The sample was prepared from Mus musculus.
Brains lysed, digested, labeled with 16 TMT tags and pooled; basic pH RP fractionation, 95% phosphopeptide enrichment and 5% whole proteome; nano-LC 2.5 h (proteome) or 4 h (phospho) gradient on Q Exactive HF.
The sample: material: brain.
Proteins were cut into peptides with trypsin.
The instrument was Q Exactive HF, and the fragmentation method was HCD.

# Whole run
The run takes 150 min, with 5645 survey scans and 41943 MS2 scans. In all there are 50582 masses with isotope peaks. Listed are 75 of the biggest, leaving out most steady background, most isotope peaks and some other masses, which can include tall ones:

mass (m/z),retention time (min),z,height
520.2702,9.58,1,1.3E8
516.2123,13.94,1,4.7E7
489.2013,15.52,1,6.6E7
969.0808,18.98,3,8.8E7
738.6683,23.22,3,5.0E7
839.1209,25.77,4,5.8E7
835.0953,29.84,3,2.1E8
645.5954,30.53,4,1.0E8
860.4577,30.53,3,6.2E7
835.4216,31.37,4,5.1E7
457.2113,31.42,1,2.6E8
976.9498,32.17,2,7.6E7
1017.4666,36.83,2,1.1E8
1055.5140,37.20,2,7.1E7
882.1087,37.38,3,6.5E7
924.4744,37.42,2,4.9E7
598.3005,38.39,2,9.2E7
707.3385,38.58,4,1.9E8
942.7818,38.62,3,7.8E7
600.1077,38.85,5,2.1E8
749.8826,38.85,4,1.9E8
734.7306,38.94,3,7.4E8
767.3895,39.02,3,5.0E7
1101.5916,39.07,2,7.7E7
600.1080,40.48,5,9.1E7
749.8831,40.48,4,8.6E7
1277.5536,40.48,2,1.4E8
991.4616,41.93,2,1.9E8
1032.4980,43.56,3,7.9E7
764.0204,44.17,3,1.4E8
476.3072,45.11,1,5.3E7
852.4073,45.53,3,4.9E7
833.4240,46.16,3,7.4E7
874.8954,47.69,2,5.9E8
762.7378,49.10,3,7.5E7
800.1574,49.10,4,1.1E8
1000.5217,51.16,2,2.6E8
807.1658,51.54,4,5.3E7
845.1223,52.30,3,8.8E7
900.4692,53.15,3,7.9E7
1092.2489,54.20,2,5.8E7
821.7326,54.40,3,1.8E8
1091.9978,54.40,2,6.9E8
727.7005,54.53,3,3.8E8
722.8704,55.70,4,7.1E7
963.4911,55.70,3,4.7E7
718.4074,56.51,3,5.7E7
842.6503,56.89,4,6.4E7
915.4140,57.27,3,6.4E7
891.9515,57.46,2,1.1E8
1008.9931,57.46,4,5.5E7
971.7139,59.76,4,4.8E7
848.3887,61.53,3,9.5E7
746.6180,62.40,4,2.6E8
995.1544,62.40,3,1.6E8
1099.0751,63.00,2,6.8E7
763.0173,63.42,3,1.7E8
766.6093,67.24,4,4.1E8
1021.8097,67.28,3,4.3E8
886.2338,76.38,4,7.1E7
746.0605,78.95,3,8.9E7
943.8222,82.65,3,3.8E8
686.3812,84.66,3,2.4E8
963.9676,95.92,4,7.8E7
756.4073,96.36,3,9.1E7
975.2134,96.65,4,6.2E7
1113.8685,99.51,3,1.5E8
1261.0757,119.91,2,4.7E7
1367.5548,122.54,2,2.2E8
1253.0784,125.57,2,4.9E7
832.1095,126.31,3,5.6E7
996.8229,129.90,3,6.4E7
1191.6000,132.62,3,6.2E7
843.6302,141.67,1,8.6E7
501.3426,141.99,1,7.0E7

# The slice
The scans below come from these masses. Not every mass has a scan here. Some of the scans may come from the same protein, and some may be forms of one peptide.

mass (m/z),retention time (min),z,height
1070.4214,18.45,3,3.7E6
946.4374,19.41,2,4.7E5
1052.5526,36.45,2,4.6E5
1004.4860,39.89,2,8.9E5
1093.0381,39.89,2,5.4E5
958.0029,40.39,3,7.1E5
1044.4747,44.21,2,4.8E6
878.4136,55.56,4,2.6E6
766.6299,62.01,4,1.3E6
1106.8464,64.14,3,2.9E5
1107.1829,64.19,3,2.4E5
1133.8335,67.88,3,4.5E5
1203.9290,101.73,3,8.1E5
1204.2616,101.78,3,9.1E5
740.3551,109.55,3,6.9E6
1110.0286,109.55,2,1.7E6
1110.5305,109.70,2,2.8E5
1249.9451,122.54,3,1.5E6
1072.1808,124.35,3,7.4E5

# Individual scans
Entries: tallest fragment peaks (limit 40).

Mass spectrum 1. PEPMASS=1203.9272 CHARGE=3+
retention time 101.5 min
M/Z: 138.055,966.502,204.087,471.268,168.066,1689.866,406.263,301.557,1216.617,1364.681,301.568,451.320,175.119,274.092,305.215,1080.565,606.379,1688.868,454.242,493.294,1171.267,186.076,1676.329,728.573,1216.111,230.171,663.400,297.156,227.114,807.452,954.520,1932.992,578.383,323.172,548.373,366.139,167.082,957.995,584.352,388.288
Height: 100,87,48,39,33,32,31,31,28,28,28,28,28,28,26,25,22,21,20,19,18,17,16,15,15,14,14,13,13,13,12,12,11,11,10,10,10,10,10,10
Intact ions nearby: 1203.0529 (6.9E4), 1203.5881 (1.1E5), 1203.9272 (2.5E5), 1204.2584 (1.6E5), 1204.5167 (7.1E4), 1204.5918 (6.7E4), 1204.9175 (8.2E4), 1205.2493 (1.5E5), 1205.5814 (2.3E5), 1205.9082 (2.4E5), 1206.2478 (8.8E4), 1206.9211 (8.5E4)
Top candidate: (tmtpro)-TSLGSGFGS(ph)PSVTDSRPLNPSAYSSSTLPAQR as its M+1 isotope (0.90)
Source protein: Plakophilin-4 (Pkp4, Q68FH0)
Ions assigned: y18^2+ = 966.502, y4 = 471.268, y16 isotope = 1689.866, b1 = 406.263, y23^2+ isotope = 1216.617, y13 = 1364.681, y1 = 175.119, whole tag = 305.215, b9-H3PO4 = 1080.565, b3 = 606.379, y16 = 1688.868, y4-NH3 = 454.242, b2 = 493.294, y23^2+ = 1216.111, b4 = 663.400, PAQ internal = 297.156, b6 = 807.452, b7 = 954.520, a3 = 578.383, y18-NH3^2+ = 957.995, y5 = 584.352

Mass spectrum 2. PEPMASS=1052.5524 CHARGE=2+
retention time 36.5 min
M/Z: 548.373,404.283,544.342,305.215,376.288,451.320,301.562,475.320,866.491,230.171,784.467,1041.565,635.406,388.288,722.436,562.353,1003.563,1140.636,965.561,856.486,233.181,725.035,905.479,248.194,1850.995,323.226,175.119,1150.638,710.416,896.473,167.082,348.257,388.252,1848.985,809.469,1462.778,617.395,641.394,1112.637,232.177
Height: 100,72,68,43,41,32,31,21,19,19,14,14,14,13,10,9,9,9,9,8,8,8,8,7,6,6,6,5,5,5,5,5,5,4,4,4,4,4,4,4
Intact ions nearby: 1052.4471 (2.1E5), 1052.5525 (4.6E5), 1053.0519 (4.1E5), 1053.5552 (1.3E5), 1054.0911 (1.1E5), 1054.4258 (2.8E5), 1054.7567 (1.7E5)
Top candidate: (tmtpro)-VAS(ph)PSQGQVGSSSPK(tmtpro) (0.95)
Source protein: Plakophilin-4 (Pkp4, Q68FH0)
Ions assigned: y2 = 548.373, b1 = 404.283, b3-H3PO4 = 544.342, whole tag = 305.215, a1 = 376.288, y1 = 451.320, b2 = 475.320, y6 = 866.491, b8-H3PO4 = 1041.565, y3 = 635.406, y4 = 722.436, prec-H3PO4^2+ = 1003.563, b9-H3PO4 = 1140.636, y7 = 965.561, b6-H3PO4 = 856.486, y9 = 1150.638, y5 = 809.469, y12 = 1462.778, y3-H2O = 617.395, b4-H3PO4 = 641.394

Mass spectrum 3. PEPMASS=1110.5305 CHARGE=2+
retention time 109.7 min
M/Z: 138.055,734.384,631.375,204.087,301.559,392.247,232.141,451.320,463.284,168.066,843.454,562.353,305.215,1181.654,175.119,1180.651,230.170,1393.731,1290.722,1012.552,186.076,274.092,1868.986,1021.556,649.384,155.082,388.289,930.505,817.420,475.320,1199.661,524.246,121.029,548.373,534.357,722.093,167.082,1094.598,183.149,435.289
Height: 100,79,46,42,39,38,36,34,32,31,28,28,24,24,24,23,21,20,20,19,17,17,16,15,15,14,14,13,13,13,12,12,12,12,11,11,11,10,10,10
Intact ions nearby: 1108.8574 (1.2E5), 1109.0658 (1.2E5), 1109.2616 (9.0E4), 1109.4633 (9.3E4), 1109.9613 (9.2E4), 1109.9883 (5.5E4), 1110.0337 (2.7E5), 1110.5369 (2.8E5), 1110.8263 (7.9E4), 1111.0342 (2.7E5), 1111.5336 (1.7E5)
Top candidate: (tmtpro)-SAVS(ph)PDLHIT(ph)PIYEGR as its M+1 isotope (0.99)
Source protein: Plakophilin-4 (Pkp4, Q68FH0)
Ions assigned: y6 = 734.384, b4-H3PO4 = 631.375, b1 = 392.247, y2 = 232.141, b2 = 463.284, b6-H3PO4 = 843.454, b3 = 562.353, whole tag = 305.215, y10-H3PO4 isotope = 1181.654, y1 = 175.119, y10-H3PO4 = 1180.651, y8-H3PO4 = 930.505, y7-H3PO4 = 817.420, y4 = 524.246, a3 = 534.357, a2 = 435.289

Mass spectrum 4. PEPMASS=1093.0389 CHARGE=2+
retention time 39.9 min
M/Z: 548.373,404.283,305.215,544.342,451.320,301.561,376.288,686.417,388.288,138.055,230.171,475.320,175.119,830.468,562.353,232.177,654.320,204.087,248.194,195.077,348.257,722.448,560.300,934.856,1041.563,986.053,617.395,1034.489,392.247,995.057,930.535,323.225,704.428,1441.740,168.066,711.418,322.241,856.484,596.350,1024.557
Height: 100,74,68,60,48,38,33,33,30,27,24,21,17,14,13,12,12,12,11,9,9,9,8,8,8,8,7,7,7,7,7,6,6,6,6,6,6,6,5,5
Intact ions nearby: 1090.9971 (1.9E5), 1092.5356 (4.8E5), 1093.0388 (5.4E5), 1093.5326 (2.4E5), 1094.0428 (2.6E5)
Top candidate: (tmtpro)-VASPS(ph)QGQVGSSS(ph)PK(tmtpro) as its M+1 isotope (0.60); or (tmtpro)-VAS(ph)PSQGQVGSSS(ph)PK(tmtpro) as its M+1 isotope (0.20); or (tmtpro)-VASPS(ph)QGQVGS(ph)SSPK(tmtpro) as its M+1 isotope (0.05)
The fragments leave the site open.
Source protein: Plakophilin-4 (Pkp4, Q68FH0)
Ions assigned for the first candidate: y2 = 548.373, b1 = 404.283, whole tag = 305.215, b3-H2O = 544.342, y1 = 451.320, a1 = 376.288, b2 = 475.320, b3 = 562.353, b8-H3PO4 = 1041.563, y3-H3PO4 = 617.395, y4-H3PO4 = 704.428, b6-H3PO4 = 856.484

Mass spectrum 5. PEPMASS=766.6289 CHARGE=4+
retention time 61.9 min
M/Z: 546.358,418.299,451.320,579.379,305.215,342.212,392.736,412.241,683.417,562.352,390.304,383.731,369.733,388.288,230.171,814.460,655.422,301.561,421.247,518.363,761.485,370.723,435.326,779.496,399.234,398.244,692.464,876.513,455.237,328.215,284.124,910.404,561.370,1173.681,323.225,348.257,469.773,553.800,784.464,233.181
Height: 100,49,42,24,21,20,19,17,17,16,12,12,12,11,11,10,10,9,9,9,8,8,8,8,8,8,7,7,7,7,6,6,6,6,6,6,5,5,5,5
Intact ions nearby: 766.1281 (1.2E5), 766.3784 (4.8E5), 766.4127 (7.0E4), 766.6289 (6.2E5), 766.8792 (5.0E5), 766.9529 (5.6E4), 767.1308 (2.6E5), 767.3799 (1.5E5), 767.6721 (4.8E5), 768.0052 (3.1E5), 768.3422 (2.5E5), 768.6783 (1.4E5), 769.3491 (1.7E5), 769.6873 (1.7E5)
Top candidate: (tmtpro)-LQHTGPADDGATRS(ph)PS(ph)IDSIQK(tmtpro) as its M+1 isotope (0.50); or (tmtpro)-LQHTGPADDGAT(ph)RS(ph)PSIDSIQK(tmtpro) as its M+1 isotope (0.15); or (tmtpro)-LQHTGPADDGATRS(ph)PSIDS(ph)IQK(tmtpro) as its M+1 isotope (0.15); or (tmtpro)-LQHTGPADDGAT(ph)RSPS(ph)IDSIQK(tmtpro) as its M+1 isotope (0.05)
The fragments leave the site open.
Source protein: Plakophilin-4 (Pkp4, Q68FH0)
Ions assigned for the first candidate: b2 = 546.358, b1 = 418.299, y1 = 451.320, y2 = 579.379, whole tag = 305.215, b3^2+ = 342.212, b4^2+ = 392.736, b5-H2O^2+ = 412.241, b3 = 683.417, y2-NH3 = 562.352, a1 = 390.304, b4-H2O^2+ = 383.731, a3 = 655.422, b5^2+ = 421.247, a2 = 518.363, y4-H2O = 761.485, y4 = 779.496, y3 = 692.464, y5-H2O = 876.513, PAD internal = 284.124, y2-H2O = 561.370, y8-H3PO4 = 1173.681, b6^2+ = 469.773, b8-H2O^2+ = 553.800, b4 = 784.464

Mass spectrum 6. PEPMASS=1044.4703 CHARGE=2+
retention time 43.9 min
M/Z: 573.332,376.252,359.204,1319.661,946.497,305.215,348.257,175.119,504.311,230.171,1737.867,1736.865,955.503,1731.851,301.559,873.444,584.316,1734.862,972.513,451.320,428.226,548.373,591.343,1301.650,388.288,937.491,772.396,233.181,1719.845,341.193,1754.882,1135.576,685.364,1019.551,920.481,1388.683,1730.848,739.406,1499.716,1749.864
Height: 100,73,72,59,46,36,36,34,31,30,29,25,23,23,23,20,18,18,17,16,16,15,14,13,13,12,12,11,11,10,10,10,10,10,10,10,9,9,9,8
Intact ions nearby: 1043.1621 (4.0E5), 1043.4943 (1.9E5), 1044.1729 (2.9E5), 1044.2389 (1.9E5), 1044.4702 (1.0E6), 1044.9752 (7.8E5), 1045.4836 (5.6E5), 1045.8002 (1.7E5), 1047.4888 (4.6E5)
Top candidate: (tmtpro)-AQS(ph)PSYVTSTGVS(ph)PSR (0.90); or (tmtpro)-AQSPS(ph)YVTSTGVS(ph)PSR (0.10)
The fragments leave the site open.
Source protein: Plakophilin-4 (Pkp4, Q68FH0)
Ions assigned for the first candidate: b3-H3PO4 = 573.332, b1 = 376.252, y3 = 359.204, y13-H3PO4 = 1319.661, whole tag = 305.215, a1 = 348.257, y1 = 175.119, b2 = 504.311, y9-H3PO4 = 873.444, y6-H3PO4 = 584.316, y10-H3PO4 = 972.513, y4-H3PO4 = 428.226, y8-H3PO4 = 772.396, y3-H2O = 341.193, y11-H3PO4 = 1135.576, y7-H3PO4 = 685.364, b7-H3PO4 = 1019.551, b6-H3PO4 = 920.481

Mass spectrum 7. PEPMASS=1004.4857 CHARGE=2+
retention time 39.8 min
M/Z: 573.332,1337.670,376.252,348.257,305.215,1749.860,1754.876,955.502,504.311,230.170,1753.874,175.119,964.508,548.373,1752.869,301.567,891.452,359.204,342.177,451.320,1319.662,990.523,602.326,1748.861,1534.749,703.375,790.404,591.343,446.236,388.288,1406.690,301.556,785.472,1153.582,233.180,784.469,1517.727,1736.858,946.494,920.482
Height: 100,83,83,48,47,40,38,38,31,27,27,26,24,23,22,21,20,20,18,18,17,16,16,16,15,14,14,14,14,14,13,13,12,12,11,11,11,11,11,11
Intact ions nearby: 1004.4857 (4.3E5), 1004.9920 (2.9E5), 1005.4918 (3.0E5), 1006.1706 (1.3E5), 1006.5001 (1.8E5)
Relative to scan 6, this peptide measures about 79.97 Da lighter. Shared peaks include that scan's b1, b2, y1 and y3.
Top candidate: (tmtpro)-AQS(ph)PSYVTSTGVSPSR (0.80); or (tmtpro)-AQSPS(ph)YVTSTGVSPSR (0.10)
The fragments leave the site open.
Source protein: Plakophilin-4 (Pkp4, Q68FH0)
Ions assigned for the first candidate: b3-H3PO4 = 573.332, y13 = 1337.670, b1 = 376.252, a1 = 348.257, whole tag = 305.215, prec-H3PO4^2+ = 955.502, b2 = 504.311, y1 = 175.119, y9 = 891.452, y3 = 359.204, y3-NH3 = 342.177, y13-H2O = 1319.662, y10 = 990.523, y6 = 602.326, y15-H3PO4 = 1534.749, y7 = 703.375, y8 = 790.404, y4 = 446.236, y14-H3PO4 = 1406.690, y11 = 1153.582, b6-H3PO4 = 920.482

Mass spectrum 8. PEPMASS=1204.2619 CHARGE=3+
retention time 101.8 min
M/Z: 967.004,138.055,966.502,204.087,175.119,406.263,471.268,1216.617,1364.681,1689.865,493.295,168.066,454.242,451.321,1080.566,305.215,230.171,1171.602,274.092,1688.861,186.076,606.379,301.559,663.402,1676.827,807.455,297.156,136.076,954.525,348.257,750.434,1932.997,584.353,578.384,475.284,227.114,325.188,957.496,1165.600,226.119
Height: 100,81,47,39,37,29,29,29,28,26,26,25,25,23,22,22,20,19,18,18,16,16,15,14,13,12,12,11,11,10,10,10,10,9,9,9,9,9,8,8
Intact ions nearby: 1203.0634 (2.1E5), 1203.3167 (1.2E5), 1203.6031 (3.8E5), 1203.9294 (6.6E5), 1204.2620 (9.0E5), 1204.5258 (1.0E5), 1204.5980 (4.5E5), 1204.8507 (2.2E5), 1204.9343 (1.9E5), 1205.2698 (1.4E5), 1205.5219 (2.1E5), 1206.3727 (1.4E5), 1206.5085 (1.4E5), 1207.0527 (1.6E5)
Top candidate: (tmtpro)-TSLGSGFGS(ph)PSVTDSRPLNPSAYSSSTLPAQR as its M+2 isotope (0.80); or (tmtpro)-TSLGSGFGSPS(ph)VTDSRPLNPSAYSSSTLPAQR as its M+2 isotope (0.05)
The fragments leave the site open.
Source protein: Plakophilin-4 (Pkp4, Q68FH0)
Ions assigned for the first candidate: y18^2+ isotope = 967.004, y18^2+ = 966.502, y1 = 175.119, b1 = 406.263, y4 = 471.268, y13 = 1364.681, y16 isotope = 1689.865, b2 = 493.295, y4-NH3 = 454.242, b9-H3PO4 = 1080.566, whole tag = 305.215, y16 = 1688.861, b3 = 606.379, b4 = 663.402, b6 = 807.455, PAQ internal = 297.156, Y immonium = 136.076, b7 = 954.525, b5 = 750.434, y5 = 584.353, a3 = 578.384, b2-H2O = 475.284, PLN internal = 325.188, y18-H2O^2+ = 957.496

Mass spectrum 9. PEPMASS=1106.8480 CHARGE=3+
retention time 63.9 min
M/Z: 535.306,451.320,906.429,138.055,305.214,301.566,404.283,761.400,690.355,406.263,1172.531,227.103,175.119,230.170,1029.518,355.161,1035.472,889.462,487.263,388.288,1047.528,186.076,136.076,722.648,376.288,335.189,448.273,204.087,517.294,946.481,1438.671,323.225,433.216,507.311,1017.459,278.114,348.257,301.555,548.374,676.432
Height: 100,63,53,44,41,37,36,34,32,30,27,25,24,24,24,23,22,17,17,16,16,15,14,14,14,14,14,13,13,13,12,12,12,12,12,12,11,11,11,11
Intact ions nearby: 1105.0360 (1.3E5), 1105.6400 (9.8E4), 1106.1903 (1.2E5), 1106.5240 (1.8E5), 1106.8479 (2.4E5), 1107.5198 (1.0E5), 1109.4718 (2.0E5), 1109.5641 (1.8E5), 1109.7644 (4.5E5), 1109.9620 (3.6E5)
Top candidate: (tmtpro)-TEPEQGTLYS(ph)PEQTSLHESEGSLGNSR as its M+1 isotope (0.45); or (tmtpro)-TEPEQGTLYSPEQTS(ph)LHESEGSLGNSR as its M+1 isotope (0.20); or (tmtpro)-TEPEQGTLYSPEQT(ph)SLHESEGSLGNSR as its M+1 isotope (0.10); or (tmtpro)-TEPEQGTLY(ph)SPEQTSLHESEGSLGNSR as its M+1 isotope (0.10)
The fragments leave the site open.
Source protein: Plakophilin-4 (Pkp4, Q68FH0)
Ions assigned for the first candidate: b2 = 535.306, y9 = 906.429, whole tag = 305.214, b4 = 761.400, y7 = 690.355, b1 = 406.263, y11 = 1172.531, EP internal = 227.103, y1 = 175.119, b7-H2O = 1029.518, PEQ internal = 355.161, y10 = 1035.472, b5 = 889.462, b7 = 1047.528, Y immonium = 136.076, b2-H2O = 517.294, b6 = 946.481, y4 = 433.216, a2 = 507.311, y10-H2O = 1017.459

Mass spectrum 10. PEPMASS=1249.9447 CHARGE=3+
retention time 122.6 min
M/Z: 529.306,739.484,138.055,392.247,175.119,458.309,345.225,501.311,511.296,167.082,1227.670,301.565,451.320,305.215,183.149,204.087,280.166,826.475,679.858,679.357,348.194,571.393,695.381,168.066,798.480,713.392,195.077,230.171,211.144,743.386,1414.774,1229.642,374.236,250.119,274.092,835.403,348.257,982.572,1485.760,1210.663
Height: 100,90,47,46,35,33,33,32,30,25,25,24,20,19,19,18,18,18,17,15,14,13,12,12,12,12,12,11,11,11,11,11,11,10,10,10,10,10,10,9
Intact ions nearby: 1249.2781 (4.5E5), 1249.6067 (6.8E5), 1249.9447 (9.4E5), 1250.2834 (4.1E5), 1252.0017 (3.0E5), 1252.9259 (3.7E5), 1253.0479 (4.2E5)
Top candidate: (tmtpro)-SHPSLSTTNQQMS(ph)PIIQSVGSTSSS(ph)PALLGIR as its M+2 isotope (0.55); or (tmtpro)-SHPSLSTTNQQMS(ph)PIIQSVGSTS(ph)SSPALLGIR as its M+2 isotope (0.10); or (tmtpro)-SHPSLSTTNQQMS(ph)PIIQSVGSTSS(ph)SPALLGIR as its M+2 isotope (0.10); or (tmtpro)-SHPSLSTTNQQMSPIIQS(ph)VGSTSSS(ph)PALLGIR as its M+2 isotope (0.05)
The fragments leave the site open.
Source protein: Plakophilin-4 (Pkp4, Q68FH0)
Ions assigned for the first candidate: b2 = 529.306, y7 = 739.484, b1 = 392.247, y1 = 175.119, y4 = 458.309, y3 = 345.225, a2 = 501.311, b2-H2O = 511.296, y13-H3PO4 = 1227.670, whole tag = 305.215, PI-CO internal = 183.149, b5 = 826.475, b10^2+ isotope = 679.858, b10^2+ = 679.357, b4-H2O^2+ = 348.194, y5 = 571.393, b4-H2O = 695.381, a5 = 798.480, b4 = 713.392, PI internal = 211.144, b11^2+ = 743.386, b9 = 1229.642, y10-H3PO4 = 982.572, b11 = 1485.760

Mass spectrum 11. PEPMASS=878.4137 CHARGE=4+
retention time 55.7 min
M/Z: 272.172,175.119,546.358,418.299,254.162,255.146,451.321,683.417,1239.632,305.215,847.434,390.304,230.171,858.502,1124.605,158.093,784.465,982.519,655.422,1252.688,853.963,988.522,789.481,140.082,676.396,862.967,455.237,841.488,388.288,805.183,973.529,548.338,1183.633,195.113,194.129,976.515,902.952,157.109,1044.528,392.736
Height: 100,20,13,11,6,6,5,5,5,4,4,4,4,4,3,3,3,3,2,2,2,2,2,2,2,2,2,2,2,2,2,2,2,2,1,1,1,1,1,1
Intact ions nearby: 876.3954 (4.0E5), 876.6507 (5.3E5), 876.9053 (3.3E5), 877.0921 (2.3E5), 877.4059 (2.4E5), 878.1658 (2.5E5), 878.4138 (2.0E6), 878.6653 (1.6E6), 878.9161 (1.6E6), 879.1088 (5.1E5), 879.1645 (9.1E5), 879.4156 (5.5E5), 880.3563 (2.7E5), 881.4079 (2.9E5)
Top candidate: (tmtpro)-LQHTGPADDGATRS(ph)PS(ph)IDS(ph)IQK(tmtpro)DPR (0.60); or (tmtpro)-LQHTGPADDGAT(ph)RSPS(ph)IDS(ph)IQK(tmtpro)DPR (0.10); or (tmtpro)-LQHTGPADDGAT(ph)RS(ph)PSIDS(ph)IQK(tmtpro)DPR (0.05); or (tmtpro)-LQHTGPADDGAT(ph)RS(ph)PS(ph)IDSIQK(tmtpro)DPR (0.05)
The fragments leave the site open.
Source protein: Plakophilin-4 (Pkp4, Q68FH0)
Ions assigned for the first candidate: y2 = 272.172, y1 = 175.119, b2 = 546.358, b1 = 418.299, y2-H2O = 254.162, y2-NH3 = 255.146, b3 = 683.417, b9 = 1239.632, whole tag = 305.215, b14-H3PO4^2+ = 847.434, a1 = 390.304, b8 = 1124.605, y1-NH3 = 158.093, b4 = 784.465, a3 = 655.422, IQK(tmtpro)D internal = 789.481, QK(tmtpro)D internal = 676.396, b5 = 841.488, K(tmtpro)D internal = 548.338, y1-H2O = 157.109, b4^2+ = 392.736

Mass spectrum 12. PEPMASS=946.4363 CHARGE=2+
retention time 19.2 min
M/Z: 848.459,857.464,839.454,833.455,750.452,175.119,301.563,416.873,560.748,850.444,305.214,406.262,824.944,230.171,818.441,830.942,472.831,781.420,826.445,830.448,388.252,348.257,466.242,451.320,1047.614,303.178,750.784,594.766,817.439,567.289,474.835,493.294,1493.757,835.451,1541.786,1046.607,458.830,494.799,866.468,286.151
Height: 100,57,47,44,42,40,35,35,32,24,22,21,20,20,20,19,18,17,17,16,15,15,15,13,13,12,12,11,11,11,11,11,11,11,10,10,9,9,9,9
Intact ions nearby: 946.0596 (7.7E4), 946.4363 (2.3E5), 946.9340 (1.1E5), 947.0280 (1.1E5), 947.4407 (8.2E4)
Top candidate: (tmtpro)-TSS(ph)QRS(ph)TLTYQR (0.85); or (tmtpro)-TSS(ph)QRST(ph)LTYQR (0.05)
The fragments leave the site open.
Source protein: Plakophilin-4 (Pkp4, Q68FH0)
Ions assigned for the first candidate: y1 = 175.119, y7-H3PO4 = 850.444, whole tag = 305.214, b1 = 406.262, y6 = 781.420, y3 = 466.242, y2 = 303.178, y4 = 567.289, b2 = 493.294, y2-NH3 = 286.151

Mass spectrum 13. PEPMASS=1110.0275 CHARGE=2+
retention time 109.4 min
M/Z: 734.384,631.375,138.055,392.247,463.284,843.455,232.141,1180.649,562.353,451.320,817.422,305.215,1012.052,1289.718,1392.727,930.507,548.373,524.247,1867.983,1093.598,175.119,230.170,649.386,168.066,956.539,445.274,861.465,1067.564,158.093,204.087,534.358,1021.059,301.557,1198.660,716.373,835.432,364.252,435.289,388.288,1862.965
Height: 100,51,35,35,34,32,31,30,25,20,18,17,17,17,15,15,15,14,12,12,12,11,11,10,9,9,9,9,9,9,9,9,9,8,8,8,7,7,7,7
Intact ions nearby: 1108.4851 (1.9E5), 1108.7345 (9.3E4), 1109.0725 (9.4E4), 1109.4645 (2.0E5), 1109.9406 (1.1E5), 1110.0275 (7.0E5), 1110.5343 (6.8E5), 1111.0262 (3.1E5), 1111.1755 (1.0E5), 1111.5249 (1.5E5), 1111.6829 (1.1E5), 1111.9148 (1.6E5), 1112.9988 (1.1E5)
Top candidate: (tmtpro)-SAVS(ph)PDLHIT(ph)PIYEGR (0.99)
Source protein: Plakophilin-4 (Pkp4, Q68FH0)
Ions assigned: y6 = 734.384, b4-H3PO4 = 631.375, b1 = 392.247, b2 = 463.284, b6-H3PO4 = 843.455, y2 = 232.141, y10-H3PO4 = 1180.649, b3 = 562.353, y7-H3PO4 = 817.422, whole tag = 305.215, y12-H3PO4 = 1392.727, y8-H3PO4 = 930.507, y4 = 524.247, b8-H3PO4 = 1093.598, y1 = 175.119, b7-H3PO4 = 956.539, b2-H2O = 445.274, y9-H3PO4 = 1067.564, y1-NH3 = 158.093, a3 = 534.358, y6-H2O = 716.373, a1 = 364.252, a2 = 435.289

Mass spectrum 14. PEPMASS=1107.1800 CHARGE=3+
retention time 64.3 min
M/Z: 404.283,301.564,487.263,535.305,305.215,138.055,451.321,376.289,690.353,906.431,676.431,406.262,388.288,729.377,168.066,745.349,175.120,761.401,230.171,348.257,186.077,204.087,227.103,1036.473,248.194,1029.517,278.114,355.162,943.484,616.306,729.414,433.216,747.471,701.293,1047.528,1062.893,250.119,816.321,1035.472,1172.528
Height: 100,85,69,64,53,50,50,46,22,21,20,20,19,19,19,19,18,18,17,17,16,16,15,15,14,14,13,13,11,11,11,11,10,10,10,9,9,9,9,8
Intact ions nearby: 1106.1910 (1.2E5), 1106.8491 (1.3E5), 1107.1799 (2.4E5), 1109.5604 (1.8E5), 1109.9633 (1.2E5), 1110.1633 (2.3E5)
Top candidate: (tmtpro)-TEPEQGTLY(ph)SPEQTSLHESEGSLGNSR as its M+2 isotope (0.35); or (tmtpro)-TEPEQGTLYS(ph)PEQTSLHESEGSLGNSR as its M+2 isotope (0.30); or (tmtpro)-TEPEQGTLYSPEQTS(ph)LHESEGSLGNSR as its M+2 isotope (0.15); or (tmtpro)-TEPEQGTLYSPEQT(ph)SLHESEGSLGNSR as its M+2 isotope (0.10)
The fragments leave the site open.
Source protein: Plakophilin-4 (Pkp4, Q68FH0)
Ions assigned for the first candidate: b2 = 535.305, whole tag = 305.215, y7 = 690.353, y9 = 906.431, b1 = 406.262, y1 = 175.120, b4 = 761.401, y10 isotope = 1036.473, b7-H2O = 1029.517, PEQ internal = 355.162, y6-NH3 = 616.306, y4 = 433.216, b7 = 1047.528, y10 = 1035.472, y11 = 1172.528

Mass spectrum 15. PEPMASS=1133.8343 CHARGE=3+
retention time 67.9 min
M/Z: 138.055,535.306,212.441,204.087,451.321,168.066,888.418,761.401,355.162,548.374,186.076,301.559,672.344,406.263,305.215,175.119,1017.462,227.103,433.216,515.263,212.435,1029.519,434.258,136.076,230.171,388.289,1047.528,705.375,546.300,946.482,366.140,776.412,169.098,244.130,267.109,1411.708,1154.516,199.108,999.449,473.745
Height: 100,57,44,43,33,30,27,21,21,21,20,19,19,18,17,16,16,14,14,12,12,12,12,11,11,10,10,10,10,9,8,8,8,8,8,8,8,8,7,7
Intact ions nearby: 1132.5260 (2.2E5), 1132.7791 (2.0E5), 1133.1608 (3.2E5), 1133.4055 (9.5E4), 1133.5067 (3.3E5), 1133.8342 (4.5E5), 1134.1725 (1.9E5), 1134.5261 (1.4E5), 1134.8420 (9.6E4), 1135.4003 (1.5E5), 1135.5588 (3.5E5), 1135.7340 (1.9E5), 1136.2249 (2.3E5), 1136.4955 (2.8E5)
Top candidate: (tmtpro)-TEPEQGTLYS(ph)PEQTSLHESEGS(ph)LGNSR as its M+2 isotope (0.45); or (tmtpro)-TEPEQGTLY(ph)SPEQTSLHESEGS(ph)LGNSR as its M+2 isotope (0.15); or (tmtpro)-TEPEQGTLYSPEQTS(ph)LHESEGS(ph)LGNSR as its M+2 isotope (0.10); or (tmtpro)-TEPEQGTLYSPEQT(ph)SLHESEGS(ph)LGNSR as its M+2 isotope (0.10)
The fragments leave the site open.
Source protein: Plakophilin-4 (Pkp4, Q68FH0), if the peptide is right
Ions assigned for the first candidate: b2 = 535.306, y9-H3PO4 = 888.418, b4 = 761.401, PEQ internal = 355.162, y7-H3PO4 = 672.344, b1 = 406.263, whole tag = 305.215, y1 = 175.119, y10-H3PO4 = 1017.462, y4 = 433.216, b7-H2O = 1029.519, Y immonium = 136.076, b7 = 1047.528, y5 = 546.300, b6 = 946.482, y11-H3PO4 = 1154.516

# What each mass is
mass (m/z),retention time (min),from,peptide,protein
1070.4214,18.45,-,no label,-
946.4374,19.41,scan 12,(tmtpro)-TSS(ph)QRS(ph)TLTYQR (site uncertain),Pkp4
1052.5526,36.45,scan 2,(tmtpro)-VAS(ph)PSQGQVGSSSPK(tmtpro),Pkp4
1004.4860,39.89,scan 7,(tmtpro)-AQS(ph)PSYVTSTGVSPSR (site uncertain),Pkp4
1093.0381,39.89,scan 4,(tmtpro)-VASPS(ph)QGQVGSSS(ph)PK(tmtpro) as its M+1 isotope (site uncertain),Pkp4
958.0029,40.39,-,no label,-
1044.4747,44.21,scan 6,(tmtpro)-AQS(ph)PSYVTSTGVS(ph)PSR (site uncertain),Pkp4
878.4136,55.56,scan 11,(tmtpro)-LQHTGPADDGATRS(ph)PS(ph)IDS(ph)IQK(tmtpro)DPR (site uncertain),Pkp4
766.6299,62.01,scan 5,(tmtpro)-LQHTGPADDGATRS(ph)PS(ph)IDSIQK(tmtpro) as its M+1 isotope (site uncertain),Pkp4
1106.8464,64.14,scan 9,(tmtpro)-TEPEQGTLYS(ph)PEQTSLHESEGSLGNSR as its M+1 isotope (site uncertain),Pkp4
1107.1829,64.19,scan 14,(tmtpro)-TEPEQGTLY(ph)SPEQTSLHESEGSLGNSR as its M+2 isotope (site uncertain),Pkp4
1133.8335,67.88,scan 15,(tmtpro)-TEPEQGTLYS(ph)PEQTSLHESEGS(ph)LGNSR as its M+2 isotope (only a guess),"Pkp4, if the peptide is right"
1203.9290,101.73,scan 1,(tmtpro)-TSLGSGFGS(ph)PSVTDSRPLNPSAYSSSTLPAQR as its M+1 isotope,Pkp4
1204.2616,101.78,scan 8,(tmtpro)-TSLGSGFGS(ph)PSVTDSRPLNPSAYSSSTLPAQR as its M+2 isotope (site uncertain),Pkp4
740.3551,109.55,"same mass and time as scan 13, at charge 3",(tmtpro)-SAVS(ph)PDLHIT(ph)PIYEGR,Pkp4
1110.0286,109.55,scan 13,(tmtpro)-SAVS(ph)PDLHIT(ph)PIYEGR,Pkp4
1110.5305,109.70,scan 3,(tmtpro)-SAVS(ph)PDLHIT(ph)PIYEGR as its M+1 isotope,Pkp4
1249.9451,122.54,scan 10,(tmtpro)-SHPSLSTTNQQMS(ph)PIIQSVGSTSSS(ph)PALLGIR as its M+2 isotope (site uncertain),Pkp4
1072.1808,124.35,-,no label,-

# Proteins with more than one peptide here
- Scans 1, 2, 3, 4, 5, 6, 7, 8, 9, 10, 11, 12, 13 and 14: 9 peptides of Plakophilin-4 (Pkp4, Q68FH0). These scans cover residues 118-144, 218-233, 238-269, 324-338, 402-417, 455-466, 496-520 and 1024-1055 of its 1190 residues. Scan 15 may belong here too.